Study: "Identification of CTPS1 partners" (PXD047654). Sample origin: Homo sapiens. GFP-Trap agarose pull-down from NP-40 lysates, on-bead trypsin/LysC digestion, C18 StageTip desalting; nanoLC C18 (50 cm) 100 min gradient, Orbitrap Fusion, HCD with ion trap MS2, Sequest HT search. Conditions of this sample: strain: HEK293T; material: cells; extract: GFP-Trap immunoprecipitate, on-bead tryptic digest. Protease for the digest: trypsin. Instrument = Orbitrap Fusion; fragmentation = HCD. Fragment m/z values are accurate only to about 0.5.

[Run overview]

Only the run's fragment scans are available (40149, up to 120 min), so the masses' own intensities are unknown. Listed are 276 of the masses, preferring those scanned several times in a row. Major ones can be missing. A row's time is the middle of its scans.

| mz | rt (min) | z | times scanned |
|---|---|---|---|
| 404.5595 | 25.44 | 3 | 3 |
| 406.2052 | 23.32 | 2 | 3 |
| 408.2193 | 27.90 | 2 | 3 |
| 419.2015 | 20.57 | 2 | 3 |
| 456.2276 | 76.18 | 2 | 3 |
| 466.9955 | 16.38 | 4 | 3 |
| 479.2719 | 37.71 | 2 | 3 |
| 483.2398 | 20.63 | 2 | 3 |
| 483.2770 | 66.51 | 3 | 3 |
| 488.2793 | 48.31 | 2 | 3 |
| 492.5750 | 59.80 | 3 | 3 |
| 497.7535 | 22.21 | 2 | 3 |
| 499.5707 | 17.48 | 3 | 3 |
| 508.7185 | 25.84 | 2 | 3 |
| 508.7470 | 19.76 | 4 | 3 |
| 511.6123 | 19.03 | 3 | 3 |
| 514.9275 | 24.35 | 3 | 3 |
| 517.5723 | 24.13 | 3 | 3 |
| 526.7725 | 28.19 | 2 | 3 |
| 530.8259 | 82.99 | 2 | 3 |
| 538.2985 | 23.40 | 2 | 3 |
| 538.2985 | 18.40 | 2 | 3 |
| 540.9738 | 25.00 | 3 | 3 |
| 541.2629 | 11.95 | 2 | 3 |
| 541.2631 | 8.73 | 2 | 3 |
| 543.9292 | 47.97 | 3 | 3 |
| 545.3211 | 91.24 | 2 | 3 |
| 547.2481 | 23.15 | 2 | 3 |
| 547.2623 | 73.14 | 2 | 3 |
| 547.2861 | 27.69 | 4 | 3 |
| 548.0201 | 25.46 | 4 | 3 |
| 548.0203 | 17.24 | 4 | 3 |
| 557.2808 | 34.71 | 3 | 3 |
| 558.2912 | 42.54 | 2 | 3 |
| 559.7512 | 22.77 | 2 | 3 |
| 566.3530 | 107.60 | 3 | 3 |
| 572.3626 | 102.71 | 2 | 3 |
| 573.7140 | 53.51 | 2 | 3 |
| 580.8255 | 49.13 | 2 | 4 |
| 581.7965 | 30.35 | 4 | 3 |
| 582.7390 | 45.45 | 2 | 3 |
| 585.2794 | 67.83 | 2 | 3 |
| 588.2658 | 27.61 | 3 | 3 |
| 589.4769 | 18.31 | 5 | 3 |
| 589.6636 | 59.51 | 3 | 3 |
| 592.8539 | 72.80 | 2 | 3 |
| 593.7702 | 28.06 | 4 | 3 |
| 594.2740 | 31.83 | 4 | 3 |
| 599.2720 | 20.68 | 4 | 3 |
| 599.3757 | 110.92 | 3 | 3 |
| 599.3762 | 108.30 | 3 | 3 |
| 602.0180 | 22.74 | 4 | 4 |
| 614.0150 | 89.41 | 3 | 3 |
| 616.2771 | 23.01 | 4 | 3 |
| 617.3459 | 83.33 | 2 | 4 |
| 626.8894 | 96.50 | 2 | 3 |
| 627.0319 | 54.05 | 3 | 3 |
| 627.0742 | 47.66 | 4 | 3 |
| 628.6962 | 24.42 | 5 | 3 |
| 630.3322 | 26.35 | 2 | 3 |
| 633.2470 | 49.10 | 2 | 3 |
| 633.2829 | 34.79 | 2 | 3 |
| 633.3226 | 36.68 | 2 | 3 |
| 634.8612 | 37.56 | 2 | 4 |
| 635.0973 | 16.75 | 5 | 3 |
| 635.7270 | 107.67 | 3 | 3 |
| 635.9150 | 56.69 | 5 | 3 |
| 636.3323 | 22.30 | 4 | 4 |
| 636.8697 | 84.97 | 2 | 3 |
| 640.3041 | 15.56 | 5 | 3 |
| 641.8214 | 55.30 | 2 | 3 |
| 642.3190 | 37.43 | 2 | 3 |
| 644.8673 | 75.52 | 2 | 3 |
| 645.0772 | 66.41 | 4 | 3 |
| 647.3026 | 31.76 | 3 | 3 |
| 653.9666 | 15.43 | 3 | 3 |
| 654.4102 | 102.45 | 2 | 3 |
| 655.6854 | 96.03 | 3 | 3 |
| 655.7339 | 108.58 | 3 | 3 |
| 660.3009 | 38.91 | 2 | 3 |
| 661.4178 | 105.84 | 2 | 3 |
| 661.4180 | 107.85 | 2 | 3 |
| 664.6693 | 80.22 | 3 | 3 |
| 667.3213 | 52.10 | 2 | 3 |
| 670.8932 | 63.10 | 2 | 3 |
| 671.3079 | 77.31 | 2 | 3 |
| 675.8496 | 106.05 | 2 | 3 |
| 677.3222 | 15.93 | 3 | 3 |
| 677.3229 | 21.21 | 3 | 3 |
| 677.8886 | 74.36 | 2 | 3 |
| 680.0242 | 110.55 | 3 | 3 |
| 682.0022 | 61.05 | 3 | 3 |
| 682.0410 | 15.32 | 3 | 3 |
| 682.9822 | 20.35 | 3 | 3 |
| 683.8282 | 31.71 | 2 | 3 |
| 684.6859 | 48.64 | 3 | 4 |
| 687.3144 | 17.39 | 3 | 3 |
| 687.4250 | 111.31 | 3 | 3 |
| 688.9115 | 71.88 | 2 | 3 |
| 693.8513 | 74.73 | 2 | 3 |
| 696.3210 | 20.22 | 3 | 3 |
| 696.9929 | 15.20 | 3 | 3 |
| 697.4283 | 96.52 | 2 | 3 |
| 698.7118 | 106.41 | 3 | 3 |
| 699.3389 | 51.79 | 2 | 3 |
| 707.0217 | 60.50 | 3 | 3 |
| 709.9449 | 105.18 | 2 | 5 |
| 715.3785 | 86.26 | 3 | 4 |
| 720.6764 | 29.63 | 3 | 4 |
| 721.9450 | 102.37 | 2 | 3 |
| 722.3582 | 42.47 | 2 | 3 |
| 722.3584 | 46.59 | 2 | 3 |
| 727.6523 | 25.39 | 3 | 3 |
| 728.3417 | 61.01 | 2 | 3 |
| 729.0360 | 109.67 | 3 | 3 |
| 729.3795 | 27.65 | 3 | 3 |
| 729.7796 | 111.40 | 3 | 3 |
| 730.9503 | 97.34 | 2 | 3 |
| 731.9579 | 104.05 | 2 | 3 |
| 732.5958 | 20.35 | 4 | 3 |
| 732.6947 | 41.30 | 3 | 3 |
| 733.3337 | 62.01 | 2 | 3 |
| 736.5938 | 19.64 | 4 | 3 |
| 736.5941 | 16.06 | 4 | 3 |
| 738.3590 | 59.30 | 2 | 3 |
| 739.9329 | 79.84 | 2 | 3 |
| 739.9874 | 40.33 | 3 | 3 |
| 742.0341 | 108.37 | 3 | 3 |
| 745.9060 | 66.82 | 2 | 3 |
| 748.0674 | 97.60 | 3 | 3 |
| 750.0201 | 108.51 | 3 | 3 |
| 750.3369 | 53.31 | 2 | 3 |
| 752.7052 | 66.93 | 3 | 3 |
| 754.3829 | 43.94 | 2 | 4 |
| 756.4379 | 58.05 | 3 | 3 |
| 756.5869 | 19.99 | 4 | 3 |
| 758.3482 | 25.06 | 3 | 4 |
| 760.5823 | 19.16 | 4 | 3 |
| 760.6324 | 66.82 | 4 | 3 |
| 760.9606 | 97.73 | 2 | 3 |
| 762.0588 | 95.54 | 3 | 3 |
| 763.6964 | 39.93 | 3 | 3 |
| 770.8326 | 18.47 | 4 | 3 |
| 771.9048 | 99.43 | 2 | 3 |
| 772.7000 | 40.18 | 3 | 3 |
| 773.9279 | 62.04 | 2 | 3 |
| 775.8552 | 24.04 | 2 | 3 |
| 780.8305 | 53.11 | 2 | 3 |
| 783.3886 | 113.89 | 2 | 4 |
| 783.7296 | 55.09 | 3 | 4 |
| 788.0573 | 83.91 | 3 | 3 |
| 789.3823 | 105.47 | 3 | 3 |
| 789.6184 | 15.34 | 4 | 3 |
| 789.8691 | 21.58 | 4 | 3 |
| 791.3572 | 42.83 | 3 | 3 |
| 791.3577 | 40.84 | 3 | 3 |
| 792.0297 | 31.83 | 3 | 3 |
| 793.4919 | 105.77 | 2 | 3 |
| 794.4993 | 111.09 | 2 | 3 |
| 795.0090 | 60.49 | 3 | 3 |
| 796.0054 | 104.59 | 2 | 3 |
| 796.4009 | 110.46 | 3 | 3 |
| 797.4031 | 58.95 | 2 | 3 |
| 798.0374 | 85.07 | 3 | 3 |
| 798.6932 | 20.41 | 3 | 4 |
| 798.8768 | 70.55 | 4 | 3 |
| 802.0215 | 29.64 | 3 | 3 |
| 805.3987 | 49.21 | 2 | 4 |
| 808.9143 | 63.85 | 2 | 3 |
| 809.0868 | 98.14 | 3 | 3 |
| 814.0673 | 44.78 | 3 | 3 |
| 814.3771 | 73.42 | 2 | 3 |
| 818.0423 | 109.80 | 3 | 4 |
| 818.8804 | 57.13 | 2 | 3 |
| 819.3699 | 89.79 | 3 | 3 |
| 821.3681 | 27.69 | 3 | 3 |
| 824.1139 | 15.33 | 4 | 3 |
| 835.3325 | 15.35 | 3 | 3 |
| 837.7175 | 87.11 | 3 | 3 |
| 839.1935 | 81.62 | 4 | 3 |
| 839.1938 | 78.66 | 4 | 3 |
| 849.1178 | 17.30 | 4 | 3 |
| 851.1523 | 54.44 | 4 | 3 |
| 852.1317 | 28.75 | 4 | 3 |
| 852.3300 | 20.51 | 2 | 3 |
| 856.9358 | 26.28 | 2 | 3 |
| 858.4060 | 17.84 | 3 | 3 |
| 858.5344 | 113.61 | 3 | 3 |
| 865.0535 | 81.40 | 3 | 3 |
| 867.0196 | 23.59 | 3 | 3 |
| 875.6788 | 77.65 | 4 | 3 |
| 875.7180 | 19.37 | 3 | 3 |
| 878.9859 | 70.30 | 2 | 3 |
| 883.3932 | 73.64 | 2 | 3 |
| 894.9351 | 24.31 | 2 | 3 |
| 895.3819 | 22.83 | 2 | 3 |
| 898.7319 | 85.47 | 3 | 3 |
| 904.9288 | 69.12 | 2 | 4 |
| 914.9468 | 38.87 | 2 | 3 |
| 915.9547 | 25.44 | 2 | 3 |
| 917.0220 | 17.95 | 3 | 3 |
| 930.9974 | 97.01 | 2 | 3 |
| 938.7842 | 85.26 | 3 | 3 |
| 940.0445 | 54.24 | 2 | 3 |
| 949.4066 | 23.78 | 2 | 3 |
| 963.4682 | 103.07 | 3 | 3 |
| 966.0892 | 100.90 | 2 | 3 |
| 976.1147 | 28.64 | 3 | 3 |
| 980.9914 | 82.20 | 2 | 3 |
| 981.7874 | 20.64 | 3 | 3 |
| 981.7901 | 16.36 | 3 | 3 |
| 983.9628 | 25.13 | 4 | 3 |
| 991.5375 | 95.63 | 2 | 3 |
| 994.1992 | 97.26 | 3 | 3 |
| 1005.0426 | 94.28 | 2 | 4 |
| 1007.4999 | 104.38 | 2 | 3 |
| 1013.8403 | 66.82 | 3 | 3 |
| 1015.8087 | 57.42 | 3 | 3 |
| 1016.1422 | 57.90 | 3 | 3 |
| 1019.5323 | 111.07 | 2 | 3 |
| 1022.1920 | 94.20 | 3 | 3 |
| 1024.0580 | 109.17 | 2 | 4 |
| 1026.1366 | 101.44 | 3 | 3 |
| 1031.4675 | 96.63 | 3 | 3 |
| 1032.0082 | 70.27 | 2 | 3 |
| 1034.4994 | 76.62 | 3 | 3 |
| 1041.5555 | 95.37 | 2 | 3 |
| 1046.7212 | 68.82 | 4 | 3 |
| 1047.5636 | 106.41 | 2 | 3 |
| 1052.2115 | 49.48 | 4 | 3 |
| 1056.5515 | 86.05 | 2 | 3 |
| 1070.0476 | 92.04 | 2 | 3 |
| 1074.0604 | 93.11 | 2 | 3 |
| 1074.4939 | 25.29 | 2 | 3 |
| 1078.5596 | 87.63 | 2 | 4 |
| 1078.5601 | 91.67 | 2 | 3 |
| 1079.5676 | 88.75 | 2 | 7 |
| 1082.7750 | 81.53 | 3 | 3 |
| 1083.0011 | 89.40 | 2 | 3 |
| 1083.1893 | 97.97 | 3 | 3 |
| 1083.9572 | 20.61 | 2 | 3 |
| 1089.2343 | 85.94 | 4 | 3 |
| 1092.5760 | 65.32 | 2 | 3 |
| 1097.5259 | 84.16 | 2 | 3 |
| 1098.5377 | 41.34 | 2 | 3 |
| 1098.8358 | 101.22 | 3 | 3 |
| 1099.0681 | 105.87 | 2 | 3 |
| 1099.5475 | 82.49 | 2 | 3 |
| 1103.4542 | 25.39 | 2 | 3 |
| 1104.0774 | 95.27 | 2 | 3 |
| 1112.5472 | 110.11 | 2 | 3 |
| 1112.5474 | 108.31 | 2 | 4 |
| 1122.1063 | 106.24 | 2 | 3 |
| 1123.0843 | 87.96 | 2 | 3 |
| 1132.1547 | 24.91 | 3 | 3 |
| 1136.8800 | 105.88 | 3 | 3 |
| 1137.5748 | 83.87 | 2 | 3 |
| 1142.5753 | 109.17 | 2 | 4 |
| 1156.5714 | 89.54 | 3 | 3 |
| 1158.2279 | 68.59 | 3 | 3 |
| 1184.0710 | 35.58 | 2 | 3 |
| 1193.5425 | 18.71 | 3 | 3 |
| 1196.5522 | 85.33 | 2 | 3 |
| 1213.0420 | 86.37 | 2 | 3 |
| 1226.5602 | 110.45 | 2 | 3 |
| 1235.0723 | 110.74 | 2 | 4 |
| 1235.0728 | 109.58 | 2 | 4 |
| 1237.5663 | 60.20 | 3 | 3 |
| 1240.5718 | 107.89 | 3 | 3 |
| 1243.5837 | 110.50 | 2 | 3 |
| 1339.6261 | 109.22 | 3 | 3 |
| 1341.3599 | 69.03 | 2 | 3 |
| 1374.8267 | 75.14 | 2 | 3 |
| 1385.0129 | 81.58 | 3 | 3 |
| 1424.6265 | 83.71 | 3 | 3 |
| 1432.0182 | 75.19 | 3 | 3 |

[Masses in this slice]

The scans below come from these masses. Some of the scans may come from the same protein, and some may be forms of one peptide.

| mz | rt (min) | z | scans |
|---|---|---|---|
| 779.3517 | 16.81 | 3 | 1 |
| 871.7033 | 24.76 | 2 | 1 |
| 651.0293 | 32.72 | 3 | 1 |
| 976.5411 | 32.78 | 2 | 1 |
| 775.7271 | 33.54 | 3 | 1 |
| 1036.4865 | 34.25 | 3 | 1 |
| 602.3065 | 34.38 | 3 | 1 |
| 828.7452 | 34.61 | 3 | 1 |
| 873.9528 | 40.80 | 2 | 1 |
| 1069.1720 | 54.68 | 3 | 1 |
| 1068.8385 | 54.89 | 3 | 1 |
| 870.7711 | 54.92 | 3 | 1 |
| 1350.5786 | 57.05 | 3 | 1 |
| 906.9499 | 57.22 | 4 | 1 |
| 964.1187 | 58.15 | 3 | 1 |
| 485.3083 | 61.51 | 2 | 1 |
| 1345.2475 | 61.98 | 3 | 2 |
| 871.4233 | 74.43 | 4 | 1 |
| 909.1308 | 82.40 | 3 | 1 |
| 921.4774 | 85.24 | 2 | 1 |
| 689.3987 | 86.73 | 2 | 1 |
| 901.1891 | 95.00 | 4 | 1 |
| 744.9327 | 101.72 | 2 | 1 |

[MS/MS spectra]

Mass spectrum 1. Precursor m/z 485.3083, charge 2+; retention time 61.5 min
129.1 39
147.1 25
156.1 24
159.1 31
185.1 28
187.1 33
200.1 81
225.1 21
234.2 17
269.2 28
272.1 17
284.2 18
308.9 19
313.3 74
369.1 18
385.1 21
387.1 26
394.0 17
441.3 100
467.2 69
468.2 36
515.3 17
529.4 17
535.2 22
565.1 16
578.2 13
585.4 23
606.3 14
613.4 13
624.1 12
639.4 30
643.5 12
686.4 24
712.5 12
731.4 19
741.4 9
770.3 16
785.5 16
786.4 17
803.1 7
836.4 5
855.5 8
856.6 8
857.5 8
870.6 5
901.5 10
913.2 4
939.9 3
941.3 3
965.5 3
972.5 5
Ranked matches:
* LAVTSLIPR | fairly confident, 90%
Source protein: Zinc finger MYM-type protein 6 (ZMYM6, O95789)
Identified fragments:
| m/z | ion |
|---|---|
| 185.1 | b2 |
| 272.1 | y2 |
| 284.2 | b3 |
| 385.1 | y3 or b4 |
| 585.4 | y5 or b6 |
| 686.4 | y6 |
| 785.5 | y7 |

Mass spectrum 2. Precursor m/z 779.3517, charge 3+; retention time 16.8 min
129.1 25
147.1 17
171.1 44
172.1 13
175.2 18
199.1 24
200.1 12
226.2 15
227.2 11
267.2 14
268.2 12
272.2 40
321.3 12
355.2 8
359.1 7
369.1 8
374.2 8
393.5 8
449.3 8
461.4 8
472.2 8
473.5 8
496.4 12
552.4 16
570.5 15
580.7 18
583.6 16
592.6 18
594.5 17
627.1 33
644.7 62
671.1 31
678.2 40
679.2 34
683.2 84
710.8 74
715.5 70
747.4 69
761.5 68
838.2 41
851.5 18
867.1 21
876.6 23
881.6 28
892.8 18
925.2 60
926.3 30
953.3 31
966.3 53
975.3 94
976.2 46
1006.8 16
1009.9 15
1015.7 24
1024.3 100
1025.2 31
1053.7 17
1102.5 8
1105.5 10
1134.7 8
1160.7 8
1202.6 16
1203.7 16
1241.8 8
Ranked matches:
* STTPTSSPFRATSTS(ph)PNSQSSK | leaning, 70%
* STTPTSSPFRATS(ph)TSPNSQSSK | doubtful, 10%
* STTPTSSPFRATST(ph)SPNSQSSK | doubtful, 5%
The doubt is over which residue is modified.
Source protein: Protein PRRC2C (PRRC2C, Q9Y520)
Identified fragments, assuming the first:
| m/z | ion |
|---|---|
| 129.1 | y1-H2O |
| 147.1 | y1 |
| 171.1 | b2-H2O |
| 272.2 | b3-H2O |
| 321.3 | y3 |
| 359.1 | a4 |
| 369.1 | b4-H2O |
| 374.2 | y7 2+ |
| 449.3 | y4 |
| 683.2 | y19 3+ |
| 715.5 | y13 2+ |
| 747.4 | y7 |
| 838.2 | y15 2+ |
| 881.6 | y16 2+ |
| 925.2 | y17 2+ |
| 975.3 | y18 2+ |
| 1024.3 | y19 2+ |
| 1102.5 | y10 |
| 1105.5 | y11-H3PO4 |

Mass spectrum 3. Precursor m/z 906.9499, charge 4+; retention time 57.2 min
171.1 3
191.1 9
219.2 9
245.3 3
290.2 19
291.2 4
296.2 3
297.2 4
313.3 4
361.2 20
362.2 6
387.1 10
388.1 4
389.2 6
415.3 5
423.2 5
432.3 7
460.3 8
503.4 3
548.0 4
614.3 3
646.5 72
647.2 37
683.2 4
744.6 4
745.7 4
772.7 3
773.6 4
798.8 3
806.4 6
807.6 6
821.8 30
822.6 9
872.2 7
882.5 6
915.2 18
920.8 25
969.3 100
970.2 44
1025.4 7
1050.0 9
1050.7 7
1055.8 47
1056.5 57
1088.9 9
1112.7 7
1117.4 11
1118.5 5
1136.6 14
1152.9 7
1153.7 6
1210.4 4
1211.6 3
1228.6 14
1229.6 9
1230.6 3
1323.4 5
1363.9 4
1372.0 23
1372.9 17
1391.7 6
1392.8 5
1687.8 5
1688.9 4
Ranked matches:
* AFAAVPTSHPPEDAPAQPPTPGPAASPEQ(deam)LSFRER | tentative, 40%
* AFAAVPTSHPPEDAPAQ(deam)PPTPGPAASPEQLSFRER | doubtful, 25%
The doubt is over which residue is modified.
Source protein: Protein scribble homolog (SCRIB, Q14160), if the peptide is right
Identified fragments, assuming the first:
| m/z | ion |
|---|---|
| 191.1 | a2 |
| 219.2 | b2 |
| 290.2 | b3 |
| 361.2 | b4 |
| 362.2 | b4 isotope |
| 432.3 | a5 |
| 646.5 | y18 3+ |
| 773.6 | y14 2+ |
| 821.8 | y15 2+ or b26 3+ |
| 882.5 | b9 |
| 915.2 | y26 3+ |
| 920.8 | y17 2+ |
| 969.3 | y18 2+ |
| 1050.0 | y30-H2O 3+ |
| 1055.8 | y30 3+ |
| 1088.9 | y31 3+ |
| 1117.4 | y21 2+ or b23 2+ |
| 1136.6 | y33 3+ |
| 1372.0 | y26 2+ |
| 1687.8 | b17 |
| 1688.9 | b17 isotope |

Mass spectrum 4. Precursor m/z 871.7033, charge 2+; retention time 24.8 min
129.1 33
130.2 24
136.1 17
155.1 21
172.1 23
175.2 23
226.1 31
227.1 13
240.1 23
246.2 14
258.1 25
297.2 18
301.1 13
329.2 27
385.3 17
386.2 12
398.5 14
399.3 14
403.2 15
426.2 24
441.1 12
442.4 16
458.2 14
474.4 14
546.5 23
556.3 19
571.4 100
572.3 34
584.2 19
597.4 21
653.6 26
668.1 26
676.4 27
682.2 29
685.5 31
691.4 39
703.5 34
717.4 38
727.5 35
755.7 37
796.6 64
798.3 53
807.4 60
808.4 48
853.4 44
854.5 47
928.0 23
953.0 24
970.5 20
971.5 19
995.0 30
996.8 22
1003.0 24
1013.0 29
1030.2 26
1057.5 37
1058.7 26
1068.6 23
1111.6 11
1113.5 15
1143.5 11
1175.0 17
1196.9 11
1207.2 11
Ranked matches: no confident match

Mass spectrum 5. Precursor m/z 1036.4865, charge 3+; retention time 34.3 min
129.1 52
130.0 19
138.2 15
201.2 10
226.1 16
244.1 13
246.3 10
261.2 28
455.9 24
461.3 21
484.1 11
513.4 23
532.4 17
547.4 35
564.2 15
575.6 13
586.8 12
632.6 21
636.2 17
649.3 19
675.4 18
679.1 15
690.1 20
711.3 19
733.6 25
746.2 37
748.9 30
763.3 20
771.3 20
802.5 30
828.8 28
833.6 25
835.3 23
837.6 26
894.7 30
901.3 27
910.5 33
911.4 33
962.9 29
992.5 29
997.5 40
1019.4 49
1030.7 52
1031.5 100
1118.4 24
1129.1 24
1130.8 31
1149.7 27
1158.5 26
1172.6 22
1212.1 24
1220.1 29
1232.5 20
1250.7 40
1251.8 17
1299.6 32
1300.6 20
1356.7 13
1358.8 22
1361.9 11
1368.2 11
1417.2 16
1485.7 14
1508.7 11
Ranked matches:
* RFQDSEFSSSQGEDEKTSQTSLTASINK | confident, 99%
Source protein: Soluble lamin-associated protein of 75 kDa (FAM169A, Q9Y6X4)
Identified fragments:
| m/z | ion |
|---|---|
| 129.1 | a1 or y1-H2O |
| 261.2 | y2 |
| 455.9 | b7 2+ |
| 461.3 | y4 |
| 532.4 | y5 |
| 547.4 | b4 |
| 575.6 | y11 2+ |
| 675.4 | y19 3+ |
| 679.1 | b12 2+ |
| 690.1 | y13 2+ |
| 733.6 | y21 3+ |
| 763.3 | b6 |
| 833.6 | y8 |
| 910.5 | b7 |
| 997.5 | b8 |
| 1030.7 | parent-H2O 3+ |
| 1129.1 | b20-H2O 2+ |
| 1149.7 | y11 |
| 1250.7 | y12 |
| 1251.8 | y12 isotope |
| 1299.6 | b11 |
| 1300.6 | b11 isotope |
| 1356.7 | b12 |
| 1358.8 | b25-H2O 2+ |
| 1485.7 | b13 |

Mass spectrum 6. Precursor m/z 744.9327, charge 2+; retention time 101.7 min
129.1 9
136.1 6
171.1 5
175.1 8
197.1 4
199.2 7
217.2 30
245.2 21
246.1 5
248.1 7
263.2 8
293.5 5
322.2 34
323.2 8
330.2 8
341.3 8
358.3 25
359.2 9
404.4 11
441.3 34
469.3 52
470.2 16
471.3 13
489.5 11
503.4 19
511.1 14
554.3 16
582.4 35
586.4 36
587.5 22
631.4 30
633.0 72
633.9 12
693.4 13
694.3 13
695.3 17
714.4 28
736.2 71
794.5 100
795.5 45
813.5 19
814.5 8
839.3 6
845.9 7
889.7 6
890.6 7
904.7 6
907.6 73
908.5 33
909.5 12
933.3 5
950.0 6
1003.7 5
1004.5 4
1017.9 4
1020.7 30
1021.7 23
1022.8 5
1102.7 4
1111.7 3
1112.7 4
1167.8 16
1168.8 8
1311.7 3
Ranked matches:
* (pyro)-QLPFLLYQVTRK | confident, 99%
Source protein: Probable proline--tRNA ligase, mitochondrial (PARS2, Q7L3T8)
Identified fragments:
| m/z | ion |
|---|---|
| 129.1 | y1-H2O |
| 136.1 | Imm-Y |
| 197.1 | a2 |
| 322.2 | b3 |
| 404.4 | y3 |
| 441.3 | a4 |
| 469.3 | b4 |
| 470.2 | b4 isotope |
| 503.4 | y4 |
| 511.1 | y8 2+ |
| 554.3 | a5 |
| 582.4 | b5 |
| 631.4 | y5 |
| 633.0 | y10 2+ |
| 695.3 | b6 |
| 736.2 | parent-H2O 2+ |
| 794.5 | y6 |
| 795.5 | y6 isotope |
| 890.6 | y7-NH3 |
| 907.6 | y7 |
| 908.5 | y7 isotope |
| 1003.7 | y8-NH3 |
| 1020.7 | y8 |
| 1021.7 | y8 isotope |
| 1167.8 | y9 |

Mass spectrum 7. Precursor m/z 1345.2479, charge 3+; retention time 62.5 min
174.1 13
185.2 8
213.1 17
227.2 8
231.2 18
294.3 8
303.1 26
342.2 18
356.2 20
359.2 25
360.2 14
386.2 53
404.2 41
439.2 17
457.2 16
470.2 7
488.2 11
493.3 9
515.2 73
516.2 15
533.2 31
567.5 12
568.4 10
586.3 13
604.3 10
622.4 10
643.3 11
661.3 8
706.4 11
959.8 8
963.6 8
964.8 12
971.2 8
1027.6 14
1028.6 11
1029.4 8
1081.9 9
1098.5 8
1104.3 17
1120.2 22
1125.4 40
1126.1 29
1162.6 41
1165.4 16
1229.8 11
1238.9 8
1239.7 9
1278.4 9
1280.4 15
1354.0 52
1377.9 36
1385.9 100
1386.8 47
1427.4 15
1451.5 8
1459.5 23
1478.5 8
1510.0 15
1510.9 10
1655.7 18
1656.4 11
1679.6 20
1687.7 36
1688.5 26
Ranked matches:
* (ac)-METEQPEETFPNTETNGEFGKRPAEDM(ox)EEEQAFK | confident, 99%
Source protein: Heterogeneous nuclear ribonucleoprotein K (HNRNPK, P61978)
Identified fragments:
| m/z | ion |
|---|---|
| 174.1 | b1 |
| 294.3 | y2 |
| 303.1 | b2 |
| 386.2 | b3-H2O |
| 404.2 | b3 |
| 493.3 | y4 |
| 515.2 | b4-H2O |
| 516.2 | b4-H2O isotope |
| 533.2 | b4 |
| 604.3 | y5-H2O |
| 622.4 | y5 |
| 643.3 | b5-H2O |
| 661.3 | b5 |
| 964.8 | y16 2+ or b25 3+ |
| 1027.6 | y8 |
| 1028.6 | y8 isotope |
| 1125.4 | y29 3+ |
| 1165.4 | y20 2+ |
| 1229.8 | y21 2+ |
| 1280.4 | y22 2+ |
| 1385.9 | y24 2+ |
| 1459.5 | y25 2+ |
| 1510.0 | y26 2+ |
| 1687.7 | y29 2+ or b14-H2O |

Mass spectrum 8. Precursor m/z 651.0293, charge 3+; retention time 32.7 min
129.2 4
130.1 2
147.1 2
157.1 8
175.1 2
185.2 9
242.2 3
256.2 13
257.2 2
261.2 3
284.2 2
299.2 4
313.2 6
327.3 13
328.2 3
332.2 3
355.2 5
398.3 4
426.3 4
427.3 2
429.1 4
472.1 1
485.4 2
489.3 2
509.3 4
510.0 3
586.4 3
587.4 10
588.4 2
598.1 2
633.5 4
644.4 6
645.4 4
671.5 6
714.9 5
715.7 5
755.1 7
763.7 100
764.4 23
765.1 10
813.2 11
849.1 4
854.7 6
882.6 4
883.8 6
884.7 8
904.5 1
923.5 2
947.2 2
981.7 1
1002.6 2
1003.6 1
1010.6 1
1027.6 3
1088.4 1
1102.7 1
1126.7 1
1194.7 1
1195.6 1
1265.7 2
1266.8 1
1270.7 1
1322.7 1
Ranked matches:
* ALAAVPSAGSVQRVPSGAAGGK | confident, 99%
Source protein: Protein scribble homolog (SCRIB, Q14160)
Identified fragments:
| m/z | ion |
|---|---|
| 129.2 | y1-H2O |
| 147.1 | y1 |
| 157.1 | a2 |
| 185.2 | b2 |
| 256.2 | b3 |
| 261.2 | y3 |
| 299.2 | a4 |
| 327.3 | b4 |
| 332.2 | y4 |
| 426.3 | b5 |
| 427.3 | b5 isotope |
| 644.4 | y8 |
| 671.5 | y15 2+ |
| 714.9 | y16 2+ |
| 763.7 | y17 2+ |
| 813.2 | y18 2+ |
| 882.6 | y10-NH3 |
| 1027.6 | y11 |
| 1126.7 | y12 |
| 1270.7 | y14 |

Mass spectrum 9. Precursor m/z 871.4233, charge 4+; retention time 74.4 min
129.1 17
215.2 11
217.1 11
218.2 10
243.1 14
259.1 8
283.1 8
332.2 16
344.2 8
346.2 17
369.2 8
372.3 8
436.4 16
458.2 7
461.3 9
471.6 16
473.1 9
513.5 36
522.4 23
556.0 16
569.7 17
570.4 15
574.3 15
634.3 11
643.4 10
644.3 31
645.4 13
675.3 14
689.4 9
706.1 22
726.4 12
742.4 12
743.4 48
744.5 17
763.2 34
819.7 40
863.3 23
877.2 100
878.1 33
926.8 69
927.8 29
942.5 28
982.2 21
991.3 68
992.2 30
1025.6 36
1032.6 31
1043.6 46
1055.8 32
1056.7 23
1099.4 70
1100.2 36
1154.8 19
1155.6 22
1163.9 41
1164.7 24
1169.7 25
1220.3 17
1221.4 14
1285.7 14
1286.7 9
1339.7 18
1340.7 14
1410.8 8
Ranked matches:
* KEEQEVQATLESEEVDLNAGLHGNWTLENAK via the M+1 peak | tentative, 60%
* KEEQEVQATLESEEVDLN(deam)AGLHGNWTLENAK | doubtful, 30%
The extra dalton could be deamidation or an isotope peak.
Source protein: ATP-dependent RNA helicase A (DHX9, Q08211)
Identified fragments, assuming the first:
| m/z | ion |
|---|---|
| 218.2 | y2 |
| 332.2 | y3 |
| 369.2 | b3-H2O |
| 372.3 | b6 2+ |
| 436.4 | b7 2+ |
| 461.3 | y4 |
| 522.4 | b9 2+ |
| 574.3 | y5 |
| 643.4 | b11 2+ |
| 644.3 | b5 |
| 645.4 | b5 isotope |
| 675.3 | y6 |
| 706.1 | y13 2+ |
| 726.4 | b6-NH3 |
| 743.4 | b6 |
| 744.5 | b6 isotope |
| 763.2 | y14 2+ |
| 819.7 | y15 2+ |
| 877.2 | y16 2+ |
| 926.8 | y17 2+ |
| 942.5 | b8 |
| 982.2 | y18-H2O 2+ |
| 991.3 | y18 2+ |
| 1025.6 | b9-H2O |
| 1032.6 | y9 |
| 1043.6 | b9 |
| 1055.8 | y19 2+ |
| 1099.4 | y20 2+ |
| 1154.8 | y21-H2O 2+ |
| 1163.9 | y21 2+ |
| 1169.7 | y10 |
| 1220.3 | y22 2+ |
| 1285.7 | b11 |
| 1286.7 | b11 isotope |
| 1339.7 | y12 |
| 1340.7 | y12 isotope |
| 1410.8 | y13 |

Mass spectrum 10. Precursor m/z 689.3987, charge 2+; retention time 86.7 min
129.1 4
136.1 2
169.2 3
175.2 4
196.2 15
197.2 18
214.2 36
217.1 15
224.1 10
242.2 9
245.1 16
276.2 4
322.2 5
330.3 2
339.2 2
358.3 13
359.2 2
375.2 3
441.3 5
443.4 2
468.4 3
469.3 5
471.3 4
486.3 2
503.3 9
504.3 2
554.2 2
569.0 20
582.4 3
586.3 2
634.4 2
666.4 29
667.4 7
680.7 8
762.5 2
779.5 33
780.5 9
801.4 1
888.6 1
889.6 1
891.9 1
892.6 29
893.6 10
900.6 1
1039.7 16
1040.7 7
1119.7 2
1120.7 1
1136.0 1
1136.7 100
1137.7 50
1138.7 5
Ranked matches:
* QLPFLLYQVTR | confident, 99%
Source protein: Probable proline--tRNA ligase, mitochondrial (PARS2, Q7L3T8)
Identified fragments:
| m/z | ion |
|---|---|
| 136.1 | Imm-Y |
| 175.2 | y1 |
| 214.2 | a2 |
| 224.1 | b2-H2O |
| 242.2 | b2 |
| 276.2 | y2 |
| 322.2 | b3-NH3 |
| 339.2 | b3 |
| 358.3 | y3-NH3 |
| 359.2 | y3-NH3 isotope |
| 375.2 | y3 |
| 468.4 | b4-H2O |
| 469.3 | b4-NH3 |
| 503.3 | y4 |
| 504.3 | y4 isotope |
| 569.0 | y9 2+ |
| 582.4 | b5-NH3 |
| 666.4 | y5 |
| 667.4 | y5 isotope |
| 762.5 | y6-NH3 |
| 779.5 | y6 |
| 780.5 | y6 isotope |
| 892.6 | y7 |
| 893.6 | y7 isotope |
| 1039.7 | y8 |
| 1040.7 | y8 isotope |
| 1119.7 | y9-NH3 |
| 1120.7 | y9-NH3 isotope |
| 1136.7 | y9 |
| 1137.7 | y9 isotope |

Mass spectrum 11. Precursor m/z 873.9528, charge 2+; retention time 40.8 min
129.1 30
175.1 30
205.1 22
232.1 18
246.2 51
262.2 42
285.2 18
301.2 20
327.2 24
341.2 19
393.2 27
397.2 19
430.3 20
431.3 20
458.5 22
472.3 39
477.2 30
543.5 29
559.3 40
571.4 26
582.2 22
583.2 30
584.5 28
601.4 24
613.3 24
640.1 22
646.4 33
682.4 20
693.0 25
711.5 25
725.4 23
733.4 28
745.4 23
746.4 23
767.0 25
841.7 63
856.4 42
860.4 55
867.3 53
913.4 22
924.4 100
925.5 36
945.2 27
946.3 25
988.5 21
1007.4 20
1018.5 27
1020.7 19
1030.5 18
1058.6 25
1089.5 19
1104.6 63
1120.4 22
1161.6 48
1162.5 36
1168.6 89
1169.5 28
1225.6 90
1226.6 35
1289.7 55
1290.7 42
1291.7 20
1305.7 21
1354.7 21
Ranked matches:
* SAVSIGGGNTSAVSPSSIR | fairly confident, 90%
Source protein: Zinc finger MYM-type protein 6 (ZMYM6, O95789)
Identified fragments:
| m/z | ion |
|---|---|
| 175.1 | y1 |
| 327.2 | b4-H2O |
| 430.3 | a5 |
| 458.5 | b5 |
| 559.3 | y5 |
| 601.4 | a8 |
| 646.4 | y6 |
| 725.4 | b9-H2O |
| 745.4 | y7 |
| 913.4 | b11-H2O |
| 1289.7 | y14 |
| 1290.7 | y14 isotope |
| 1354.7 | b16-H2O |

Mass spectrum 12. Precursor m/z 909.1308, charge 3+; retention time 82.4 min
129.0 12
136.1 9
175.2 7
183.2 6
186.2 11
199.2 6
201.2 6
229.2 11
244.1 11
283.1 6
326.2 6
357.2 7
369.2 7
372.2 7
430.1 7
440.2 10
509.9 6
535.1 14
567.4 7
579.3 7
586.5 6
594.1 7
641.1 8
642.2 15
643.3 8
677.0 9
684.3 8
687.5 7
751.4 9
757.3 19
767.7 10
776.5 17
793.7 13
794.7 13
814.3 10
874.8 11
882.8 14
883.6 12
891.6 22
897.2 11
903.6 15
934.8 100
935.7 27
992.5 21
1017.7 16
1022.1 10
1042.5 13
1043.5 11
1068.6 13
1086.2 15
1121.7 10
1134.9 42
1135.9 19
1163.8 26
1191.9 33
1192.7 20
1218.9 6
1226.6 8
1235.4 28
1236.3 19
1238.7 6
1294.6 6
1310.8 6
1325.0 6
Ranked matches:
* GAGASGGPSTDPLAGLVLSDNDRSLLER | fairly confident, 90%
Source protein: Mitogen-activated protein kinase 7 (MAPK7, Q13164)
Identified fragments:
| m/z | ion |
|---|---|
| 129.0 | b2 |
| 175.2 | y1 |
| 186.2 | b3 |
| 229.2 | a4 |
| 326.2 | b5-H2O |
| 440.2 | b7-H2O |
| 642.2 | b9 |
| 643.3 | b9 isotope |
| 934.8 | y17 2+ |
| 992.5 | y18 2+ |
| 1042.5 | y19 2+ |
| 1068.6 | b13 |
| 1086.2 | y20 2+ |
| 1134.9 | y21 2+ |
| 1191.9 | y23 2+ |
| 1235.4 | y24 2+ |

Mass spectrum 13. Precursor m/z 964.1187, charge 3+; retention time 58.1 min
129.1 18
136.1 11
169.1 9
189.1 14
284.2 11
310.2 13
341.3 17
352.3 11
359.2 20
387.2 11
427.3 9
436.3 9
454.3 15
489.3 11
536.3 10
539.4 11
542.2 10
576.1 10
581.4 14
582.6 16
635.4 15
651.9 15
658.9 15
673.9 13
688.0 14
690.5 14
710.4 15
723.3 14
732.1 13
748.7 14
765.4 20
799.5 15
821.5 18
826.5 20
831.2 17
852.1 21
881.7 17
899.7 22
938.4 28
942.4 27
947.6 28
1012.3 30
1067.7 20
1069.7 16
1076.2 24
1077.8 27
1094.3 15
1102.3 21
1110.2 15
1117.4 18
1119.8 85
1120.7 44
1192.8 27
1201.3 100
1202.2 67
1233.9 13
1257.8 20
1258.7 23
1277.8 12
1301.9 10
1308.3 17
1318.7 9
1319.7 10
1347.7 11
Ranked matches:
* STSTLYSQFQTAESENRSYEGTLYK | fairly confident, 90%
Source protein: Myotubularin-related protein 5 (SBF1, O95248)
Identified fragments:
| m/z | ion |
|---|---|
| 129.1 | y1-H2O |
| 136.1 | Imm-Y |
| 189.1 | b2 |
| 310.2 | y2 |
| 359.2 | b4-H2O |
| 581.4 | y5 |
| 635.4 | b6-H2O |
| 710.4 | y6 |
| 831.2 | b15 2+ |
| 938.4 | y16 2+ |
| 942.4 | y8-H2O |
| 1012.3 | y17 2+ |
| 1076.2 | y18 2+ |
| 1119.8 | y19 2+ |
| 1201.3 | y20 2+ |
| 1257.8 | y21 2+ |
| 1308.3 | y22 2+ |

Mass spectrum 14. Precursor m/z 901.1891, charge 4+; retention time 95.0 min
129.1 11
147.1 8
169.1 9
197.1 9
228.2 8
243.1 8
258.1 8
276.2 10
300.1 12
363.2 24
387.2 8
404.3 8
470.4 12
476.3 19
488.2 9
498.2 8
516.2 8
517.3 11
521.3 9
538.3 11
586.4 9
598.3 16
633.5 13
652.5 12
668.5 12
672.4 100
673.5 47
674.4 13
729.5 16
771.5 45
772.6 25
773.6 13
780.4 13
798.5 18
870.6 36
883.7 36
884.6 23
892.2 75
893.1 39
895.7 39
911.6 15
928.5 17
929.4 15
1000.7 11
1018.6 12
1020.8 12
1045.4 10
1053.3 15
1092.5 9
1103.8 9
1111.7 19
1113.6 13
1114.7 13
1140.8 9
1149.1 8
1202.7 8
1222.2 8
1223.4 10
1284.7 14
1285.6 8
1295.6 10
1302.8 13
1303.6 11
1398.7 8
Ranked matches:
* NGQESGLEIGTDTIQFGAPASNGNENEVVPVLSEK via the M+1 peak | fairly confident, 85%
Source protein: Protein PRRC2C (PRRC2C, Q9Y520)
Identified fragments:
| m/z | ion |
|---|---|
| 129.1 | y1-H2O |
| 147.1 | y1 |
| 258.1 | y2-H2O |
| 276.2 | y2 |
| 300.1 | b3 |
| 363.2 | y3 |
| 476.3 | y4 |
| 488.2 | a5 |
| 498.2 | b5-H2O |
| 516.2 | b5 |
| 672.4 | y6 |
| 673.5 | y6 isotope |
| 771.5 | y7 |
| 772.6 | y7 isotope |
| 870.6 | y8 |
| 892.2 | y17 2+ |
| 928.5 | b9 |
| 1113.6 | y10 |
| 1398.7 | b14-NH3 |

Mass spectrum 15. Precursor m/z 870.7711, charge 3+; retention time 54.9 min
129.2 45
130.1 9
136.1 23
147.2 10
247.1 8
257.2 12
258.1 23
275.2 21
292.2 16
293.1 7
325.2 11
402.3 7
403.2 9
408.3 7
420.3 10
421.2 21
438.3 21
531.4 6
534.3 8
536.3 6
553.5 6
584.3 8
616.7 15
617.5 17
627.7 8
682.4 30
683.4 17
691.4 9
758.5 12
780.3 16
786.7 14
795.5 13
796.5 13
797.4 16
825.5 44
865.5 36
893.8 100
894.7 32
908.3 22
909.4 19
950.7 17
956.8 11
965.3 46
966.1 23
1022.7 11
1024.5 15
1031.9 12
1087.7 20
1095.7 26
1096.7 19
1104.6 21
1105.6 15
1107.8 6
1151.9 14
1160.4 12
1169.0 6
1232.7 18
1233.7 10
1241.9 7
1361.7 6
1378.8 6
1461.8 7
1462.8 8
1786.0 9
Ranked matches:
* KYQEYIPVQTGAHADLNPFYQK | confident, 99%
Source protein: ATP-dependent RNA helicase DHX29 (DHX29, Q7Z478)
Identified fragments:
| m/z | ion |
|---|---|
| 129.2 | y1-H2O |
| 136.1 | Imm-Y |
| 147.2 | y1 |
| 257.2 | y2-H2O |
| 258.1 | y2-NH3 |
| 292.2 | b2 |
| 402.3 | b3-H2O |
| 403.2 | b3-NH3 |
| 420.3 | b3 |
| 421.2 | y3-NH3 |
| 438.3 | y3 |
| 531.4 | b4-H2O |
| 682.4 | y5 |
| 683.4 | y5 isotope |
| 758.5 | b13 2+ |
| 786.7 | y14-H2O 2+ |
| 795.5 | y14 2+ |
| 797.4 | a6 |
| 825.5 | b6 |
| 893.8 | y16 2+ |
| 908.3 | b16 2+ |
| 965.3 | b17 2+ |
| 1022.7 | y18-H2O 2+ |
| 1024.5 | y8 |
| 1031.9 | y18 2+ |
| 1095.7 | y9 |
| 1096.7 | y9 isotope |
| 1160.4 | y20 2+ |
| 1169.0 | b20 2+ |
| 1241.9 | y21 2+ |
| 1361.7 | b12-NH3 |
| 1378.8 | b12 |
| 1461.8 | y13 |
| 1786.0 | y16 |

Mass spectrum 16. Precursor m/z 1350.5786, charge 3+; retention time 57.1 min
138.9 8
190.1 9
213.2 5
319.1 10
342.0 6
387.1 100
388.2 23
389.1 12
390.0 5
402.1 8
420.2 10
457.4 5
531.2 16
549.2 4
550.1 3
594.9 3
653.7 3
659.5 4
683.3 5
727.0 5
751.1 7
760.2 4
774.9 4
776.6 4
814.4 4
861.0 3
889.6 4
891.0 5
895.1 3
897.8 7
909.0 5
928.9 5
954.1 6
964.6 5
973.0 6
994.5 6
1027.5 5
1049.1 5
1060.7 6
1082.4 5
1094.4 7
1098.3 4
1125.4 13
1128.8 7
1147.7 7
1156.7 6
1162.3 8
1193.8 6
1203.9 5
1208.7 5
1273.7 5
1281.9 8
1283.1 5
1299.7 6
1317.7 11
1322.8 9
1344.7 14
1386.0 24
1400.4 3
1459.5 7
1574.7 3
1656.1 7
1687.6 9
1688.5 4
Relative to scan 7, the neutral mass is about 15.99 Da heavier. Shared peaks include that scan's y8 and y24 2+. Moved by the same mass: that scan's b1 to 190.1, b2 to 319.1, b3 to 420.2, b4 to 549.2.
Ranked matches:
* (ac)-M(ox)ETEQPEETFPNTETNGEFGKRPAEDM(ox)EEEQAFK | fairly confident, 90%
Source protein: Heterogeneous nuclear ribonucleoprotein K (HNRNPK, P61978)
Identified fragments:
| m/z | ion |
|---|---|
| 190.1 | b1 |
| 319.1 | b2 |
| 402.1 | b3-H2O |
| 420.2 | b3 |
| 531.2 | b4-H2O |
| 549.2 | b4 |
| 891.0 | y15 2+ |
| 1027.5 | y8 |
| 1125.4 | y29 3+ or y9-NH3 |
| 1162.3 | y30-H2O 3+ or y30-NH3 3+ |
| 1281.9 | y33-H2O 3+ or y33-NH3 3+ |
| 1344.7 | parent-H2O 3+ |
| 1386.0 | y24 2+ |
| 1687.6 | y29 2+ |

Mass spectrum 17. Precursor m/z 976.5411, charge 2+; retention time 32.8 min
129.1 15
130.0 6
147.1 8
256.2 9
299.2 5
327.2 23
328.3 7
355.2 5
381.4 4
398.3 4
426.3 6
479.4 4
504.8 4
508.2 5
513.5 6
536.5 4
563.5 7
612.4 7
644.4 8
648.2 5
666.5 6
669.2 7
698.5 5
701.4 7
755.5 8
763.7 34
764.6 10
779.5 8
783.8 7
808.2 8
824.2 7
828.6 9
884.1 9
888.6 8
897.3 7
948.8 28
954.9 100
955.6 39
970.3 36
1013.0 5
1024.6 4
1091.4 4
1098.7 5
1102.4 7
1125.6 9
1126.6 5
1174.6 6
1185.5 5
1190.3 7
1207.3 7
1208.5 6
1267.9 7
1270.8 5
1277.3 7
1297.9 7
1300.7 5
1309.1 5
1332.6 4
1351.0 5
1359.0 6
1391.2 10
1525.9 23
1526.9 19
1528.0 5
Ranked matches:
* ALAAVPSAGSVQRVPSGAAGGK via the M+1 peak | leaning, 80%
Source protein: Protein scribble homolog (SCRIB, Q14160), if the peptide is right
Identified fragments:
| m/z | ion |
|---|---|
| 129.1 | y1-H2O |
| 147.1 | y1 |
| 256.2 | b3 |
| 299.2 | a4 |
| 327.2 | b4 |
| 398.3 | a5 |
| 426.3 | b5 |
| 644.4 | y8 |
| 763.7 | y17 2+ |
| 884.1 | y20 2+ |
| 1270.8 | y14 |
| 1525.9 | y17 |
| 1526.9 | y17 isotope |

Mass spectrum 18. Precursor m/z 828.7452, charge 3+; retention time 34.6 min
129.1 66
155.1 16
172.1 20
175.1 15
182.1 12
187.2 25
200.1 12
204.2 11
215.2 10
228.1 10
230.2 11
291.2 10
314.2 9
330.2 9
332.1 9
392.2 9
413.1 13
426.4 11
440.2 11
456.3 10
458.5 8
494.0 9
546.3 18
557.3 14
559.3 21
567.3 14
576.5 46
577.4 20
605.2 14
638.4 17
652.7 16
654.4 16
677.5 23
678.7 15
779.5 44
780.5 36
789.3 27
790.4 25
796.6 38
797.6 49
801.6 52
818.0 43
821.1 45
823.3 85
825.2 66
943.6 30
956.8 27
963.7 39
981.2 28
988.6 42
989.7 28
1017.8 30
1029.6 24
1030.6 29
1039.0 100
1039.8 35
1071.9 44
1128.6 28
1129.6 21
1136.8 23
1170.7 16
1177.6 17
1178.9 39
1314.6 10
Ranked matches:
* KTLTDGVLDINHEQENTPSTSGK | confident, 99%
Source protein: Liprin-alpha-1 (PPFIA1, Q13136)
Identified fragments:
| m/z | ion |
|---|---|
| 129.1 | y1-H2O |
| 172.1 | b3 2+ |
| 204.2 | y2 |
| 230.2 | b2 |
| 291.2 | y3 |
| 392.2 | y4 |
| 559.3 | b5 |
| 576.5 | y6 |
| 577.4 | y6 isotope |
| 654.4 | b12 2+ |
| 677.5 | y7 |
| 943.6 | b9 |
| 963.7 | y18 2+ |
| 1030.6 | y10-H2O |
| 1071.9 | y20 2+ |
| 1170.7 | b11 |
| 1177.6 | y11 |
| 1178.9 | y22 2+ |
| 1314.6 | y12 |

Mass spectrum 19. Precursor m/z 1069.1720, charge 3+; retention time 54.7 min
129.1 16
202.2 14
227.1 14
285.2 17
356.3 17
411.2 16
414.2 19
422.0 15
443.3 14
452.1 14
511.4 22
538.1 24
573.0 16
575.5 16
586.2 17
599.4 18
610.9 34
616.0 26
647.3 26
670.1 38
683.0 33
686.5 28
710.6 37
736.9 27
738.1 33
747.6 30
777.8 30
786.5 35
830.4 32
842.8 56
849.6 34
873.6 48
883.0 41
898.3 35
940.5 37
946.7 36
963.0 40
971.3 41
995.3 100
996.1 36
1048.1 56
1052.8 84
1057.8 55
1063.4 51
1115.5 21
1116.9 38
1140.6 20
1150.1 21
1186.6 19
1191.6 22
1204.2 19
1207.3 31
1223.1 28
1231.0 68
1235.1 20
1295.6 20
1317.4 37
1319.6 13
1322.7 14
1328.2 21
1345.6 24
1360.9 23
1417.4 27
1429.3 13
Ranked matches:
* GINSNSTANLEDPEVGDAESM(ox)AISEPIKGSR via the M+1 peak | fairly confident, 90%
Source protein: Paraneoplastic antigen-like protein 8A (PNMA8A, Q86V59)
Identified fragments:
| m/z | ion |
|---|---|
| 285.2 | b3 |
| 786.5 | y7 |
| 873.6 | y8 |
| 946.7 | y18 2+ |
| 995.3 | y19 2+ |
| 1052.8 | y20 2+ |
| 1057.8 | y10 |
| 1116.9 | y21 2+ |
| 1231.0 | y23 2+ |
| 1295.6 | b13-H2O |
| 1417.4 | y27 2+ |

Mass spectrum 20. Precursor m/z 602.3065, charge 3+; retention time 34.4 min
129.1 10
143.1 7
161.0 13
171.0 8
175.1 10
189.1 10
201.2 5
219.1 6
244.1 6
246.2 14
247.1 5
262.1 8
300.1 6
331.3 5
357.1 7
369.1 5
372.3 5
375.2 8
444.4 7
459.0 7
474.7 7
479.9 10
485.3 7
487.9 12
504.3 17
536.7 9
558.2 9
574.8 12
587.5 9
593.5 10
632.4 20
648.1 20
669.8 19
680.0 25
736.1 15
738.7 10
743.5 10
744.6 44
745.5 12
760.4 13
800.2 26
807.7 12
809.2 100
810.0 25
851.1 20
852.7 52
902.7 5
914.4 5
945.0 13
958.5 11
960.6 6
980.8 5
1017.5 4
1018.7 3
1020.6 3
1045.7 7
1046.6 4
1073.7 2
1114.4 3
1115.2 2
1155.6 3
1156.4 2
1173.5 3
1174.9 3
Ranked matches:
* TSEEERISLQQELSR | confident, 99%
Source protein: Golgin subfamily A member 4 (GOLGA4, Q13439)
Identified fragments:
| m/z | ion |
|---|---|
| 161.0 | a2 |
| 171.0 | b2-H2O |
| 175.1 | y1 |
| 189.1 | b2 |
| 244.1 | y2-H2O |
| 262.1 | y2 |
| 300.1 | b3-H2O |
| 375.2 | y3 |
| 504.3 | y4 |
| 558.2 | b5-H2O |
| 587.5 | b10 2+ |
| 632.4 | y5 |
| 680.0 | y11 2+ |
| 743.5 | y6-NH3 |
| 744.6 | y12 2+ |
| 760.4 | y6 |
| 800.2 | y13-H2O 2+ |
| 809.2 | y13 2+ |
| 852.7 | y14 2+ |
| 914.4 | b8-H2O |
| 960.6 | y8 |
| 1045.7 | b9 |
| 1046.6 | b9 isotope |
| 1073.7 | y9 |
| 1155.6 | b10-H2O |
| 1156.4 | b10-H2O isotope |
| 1173.5 | b10 |

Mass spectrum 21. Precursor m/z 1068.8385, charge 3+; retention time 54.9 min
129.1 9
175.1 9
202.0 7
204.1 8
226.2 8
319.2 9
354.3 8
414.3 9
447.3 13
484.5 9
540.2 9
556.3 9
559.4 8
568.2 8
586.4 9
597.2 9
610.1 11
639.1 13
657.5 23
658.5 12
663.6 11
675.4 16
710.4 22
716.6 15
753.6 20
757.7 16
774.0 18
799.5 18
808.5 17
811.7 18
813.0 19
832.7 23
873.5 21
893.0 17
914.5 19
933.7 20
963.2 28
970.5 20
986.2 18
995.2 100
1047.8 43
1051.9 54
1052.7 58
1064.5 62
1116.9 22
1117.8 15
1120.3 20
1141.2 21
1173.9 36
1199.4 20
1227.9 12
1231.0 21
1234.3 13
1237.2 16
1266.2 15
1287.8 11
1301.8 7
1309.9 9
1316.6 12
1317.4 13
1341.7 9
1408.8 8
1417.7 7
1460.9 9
Ranked matches:
* GINSNSTANLEDPEVGDAESM(ox)AISEPIKGSR | confident, 99%
Source protein: Paraneoplastic antigen-like protein 8A (PNMA8A, Q86V59)
Identified fragments:
| m/z | ion |
|---|---|
| 175.1 | y1 |
| 319.2 | y3 |
| 354.3 | b4-H2O |
| 447.3 | y4 |
| 556.3 | b6-NH3 |
| 657.5 | y6 |
| 658.5 | y6 isotope |
| 832.7 | y16 2+ |
| 873.5 | y8 |
| 893.0 | b18 2+ |
| 986.2 | y19-H2O 2+ |
| 995.2 | y19 2+ |
| 1052.7 | y20 2+ |
| 1116.9 | y21 2+ |
| 1173.9 | y22 2+ |
| 1231.0 | y23 2+ |
| 1266.2 | y24 2+ |
| 1316.6 | y25 2+ |
| 1460.9 | y28 2+ |

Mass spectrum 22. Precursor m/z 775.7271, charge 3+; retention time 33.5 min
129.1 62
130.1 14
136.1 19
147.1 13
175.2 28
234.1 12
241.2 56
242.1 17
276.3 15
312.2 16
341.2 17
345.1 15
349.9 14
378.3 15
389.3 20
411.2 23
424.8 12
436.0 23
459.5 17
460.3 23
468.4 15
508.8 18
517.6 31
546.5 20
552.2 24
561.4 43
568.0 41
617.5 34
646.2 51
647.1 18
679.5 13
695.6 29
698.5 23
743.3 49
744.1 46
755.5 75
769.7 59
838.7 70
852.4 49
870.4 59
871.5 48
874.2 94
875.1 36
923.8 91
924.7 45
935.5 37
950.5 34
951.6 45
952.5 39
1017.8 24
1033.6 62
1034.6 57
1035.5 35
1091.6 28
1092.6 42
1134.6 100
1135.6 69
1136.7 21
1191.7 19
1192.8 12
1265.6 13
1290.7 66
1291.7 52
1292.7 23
Ranked matches:
* SPGVEQTGS(ph)GGPVGGFLKLSSRK | doubtful, 20%
* SPGVEQT(ph)GSGGPVGGFLKLSSRK | doubtful, 5%
The doubt is over which residue is modified.
Source protein: Cilia- and flagella-associated protein 44 (CFAP44, Q96MT7), if the peptide is right
Identified fragments, assuming the first:
| m/z | ion |
|---|---|
| 147.1 | y1 |
| 341.2 | b4 |
| 459.5 | y4-H2O |
| 460.3 | y4-NH3 |
| 468.4 | y14 3+ |
| 568.0 | b12 2+ |
| 617.5 | b13 2+ |
| 646.2 | b14 2+ |
| 695.6 | y20 3+ |
| 743.3 | parent-H3PO4 3+ |
| 755.5 | b17-H3PO4 2+ |
| 1017.8 | y9-H2O |
| 1092.6 | y10 |
| 1134.6 | b12 |
| 1135.6 | b12 isotope |
| 1191.7 | y11 |
| 1192.8 | y11 isotope |
| 1290.7 | b14 |
| 1291.7 | b14 isotope |

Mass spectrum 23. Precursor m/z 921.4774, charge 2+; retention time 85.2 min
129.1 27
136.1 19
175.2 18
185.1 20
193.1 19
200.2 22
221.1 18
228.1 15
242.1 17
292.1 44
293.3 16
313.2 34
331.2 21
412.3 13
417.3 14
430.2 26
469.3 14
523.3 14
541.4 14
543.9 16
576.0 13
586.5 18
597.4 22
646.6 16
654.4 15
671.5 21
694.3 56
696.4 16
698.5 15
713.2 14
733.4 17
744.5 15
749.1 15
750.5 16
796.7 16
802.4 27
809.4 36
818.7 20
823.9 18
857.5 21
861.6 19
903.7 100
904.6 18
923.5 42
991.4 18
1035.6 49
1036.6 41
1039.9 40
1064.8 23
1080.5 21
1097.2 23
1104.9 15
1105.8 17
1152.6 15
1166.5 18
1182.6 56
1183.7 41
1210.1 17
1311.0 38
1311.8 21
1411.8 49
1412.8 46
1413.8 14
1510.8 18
Ranked matches:
* TTQVTQFILDNYIER via the M+1 peak | fairly confident, 90%
Source protein: ATP-dependent DNA/RNA helicase DHX36 (DHX36, Q9H2U1)
Identified fragments:
| m/z | ion |
|---|---|
| 136.1 | Imm-Y |
| 175.2 | y1 |
| 185.1 | b2-H2O |
| 313.2 | b3-H2O |
| 331.2 | b3 |
| 412.3 | b4-H2O |
| 417.3 | y3 |
| 430.2 | b4 |
| 694.3 | y5 |
| 809.4 | y6 |
| 861.6 | y14-H2O 2+ |
| 1035.6 | y8 |
| 1036.6 | y8 isotope |
| 1182.6 | y9 |
| 1183.7 | y9 isotope |
| 1411.8 | y11 |
| 1412.8 | y11 isotope |
| 1510.8 | y12 |

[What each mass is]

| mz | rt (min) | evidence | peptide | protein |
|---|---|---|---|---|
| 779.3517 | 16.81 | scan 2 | STTPTSSPFRATSTS(ph)PNSQSSK (site uncertain) | PRRC2C |
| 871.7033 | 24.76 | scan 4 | not assigned | - |
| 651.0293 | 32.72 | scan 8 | ALAAVPSAGSVQRVPSGAAGGK | SCRIB |
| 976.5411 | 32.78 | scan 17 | ALAAVPSAGSVQRVPSGAAGGK via the M+1 peak (uncertain) | SCRIB, if the peptide is right |
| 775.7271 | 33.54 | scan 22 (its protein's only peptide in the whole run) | SPGVEQTGS(ph)GGPVGGFLKLSSRK (only a guess) | CFAP44, if the peptide is right (rests on one peptide) |
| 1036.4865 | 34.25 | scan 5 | RFQDSEFSSSQGEDEKTSQTSLTASINK | FAM169A |
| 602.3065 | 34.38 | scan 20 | TSEEERISLQQELSR | GOLGA4 |
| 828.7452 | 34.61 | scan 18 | KTLTDGVLDINHEQENTPSTSGK | PPFIA1 |
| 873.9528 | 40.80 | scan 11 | SAVSIGGGNTSAVSPSSIR | ZMYM6 |
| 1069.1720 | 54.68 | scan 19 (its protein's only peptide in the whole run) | GINSNSTANLEDPEVGDAESM(ox)AISEPIKGSR via the M+1 peak | PNMA8A (rests on one peptide) |
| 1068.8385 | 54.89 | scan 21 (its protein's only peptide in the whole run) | GINSNSTANLEDPEVGDAESM(ox)AISEPIKGSR | PNMA8A (rests on one peptide) |
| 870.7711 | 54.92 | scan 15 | KYQEYIPVQTGAHADLNPFYQK | DHX29 |
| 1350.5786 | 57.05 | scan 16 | (ac)-M(ox)ETEQPEETFPNTETNGEFGKRPAEDM(ox)EEEQAFK | HNRNPK |
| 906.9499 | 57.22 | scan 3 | AFAAVPTSHPPEDAPAQPPTPGPAASPEQ(deam)LSFRER (only a guess) | SCRIB, if the peptide is right |
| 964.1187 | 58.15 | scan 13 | STSTLYSQFQTAESENRSYEGTLYK | SBF1 |
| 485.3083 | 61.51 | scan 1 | LAVTSLIPR | ZMYM6 |
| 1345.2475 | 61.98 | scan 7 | (ac)-METEQPEETFPNTETNGEFGKRPAEDM(ox)EEEQAFK | HNRNPK |
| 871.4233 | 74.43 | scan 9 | KEEQEVQATLESEEVDLNAGLHGNWTLENAK via the M+1 peak (uncertain) | DHX9 |
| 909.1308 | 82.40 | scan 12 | GAGASGGPSTDPLAGLVLSDNDRSLLER | MAPK7 |
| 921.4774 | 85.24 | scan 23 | TTQVTQFILDNYIER via the M+1 peak | DHX36 |
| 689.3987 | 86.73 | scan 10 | QLPFLLYQVTR | PARS2 |
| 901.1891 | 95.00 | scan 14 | NGQESGLEIGTDTIQFGAPASNGNENEVVPVLSEK via the M+1 peak | PRRC2C |
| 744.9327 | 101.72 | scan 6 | (pyro)-QLPFLLYQVTRK | PARS2 |

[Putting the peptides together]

- Scans 1 and 11: 2 peptides of Zinc finger MYM-type protein 6 (ZMYM6, O95789). These scans cover residues 384-402 and 1308-1316 of its 1325 residues.
- Scans 2 and 14: 2 peptides of Protein PRRC2C (PRRC2C, Q9Y520). These scans cover residues 2041-2075 and 2680-2701 of its 2896 residues.
- Scans 6 and 10: 2 peptides of Probable proline--tRNA ligase, mitochondrial (PARS2, Q7L3T8). These scans cover residues 176-187 of its 475 residues.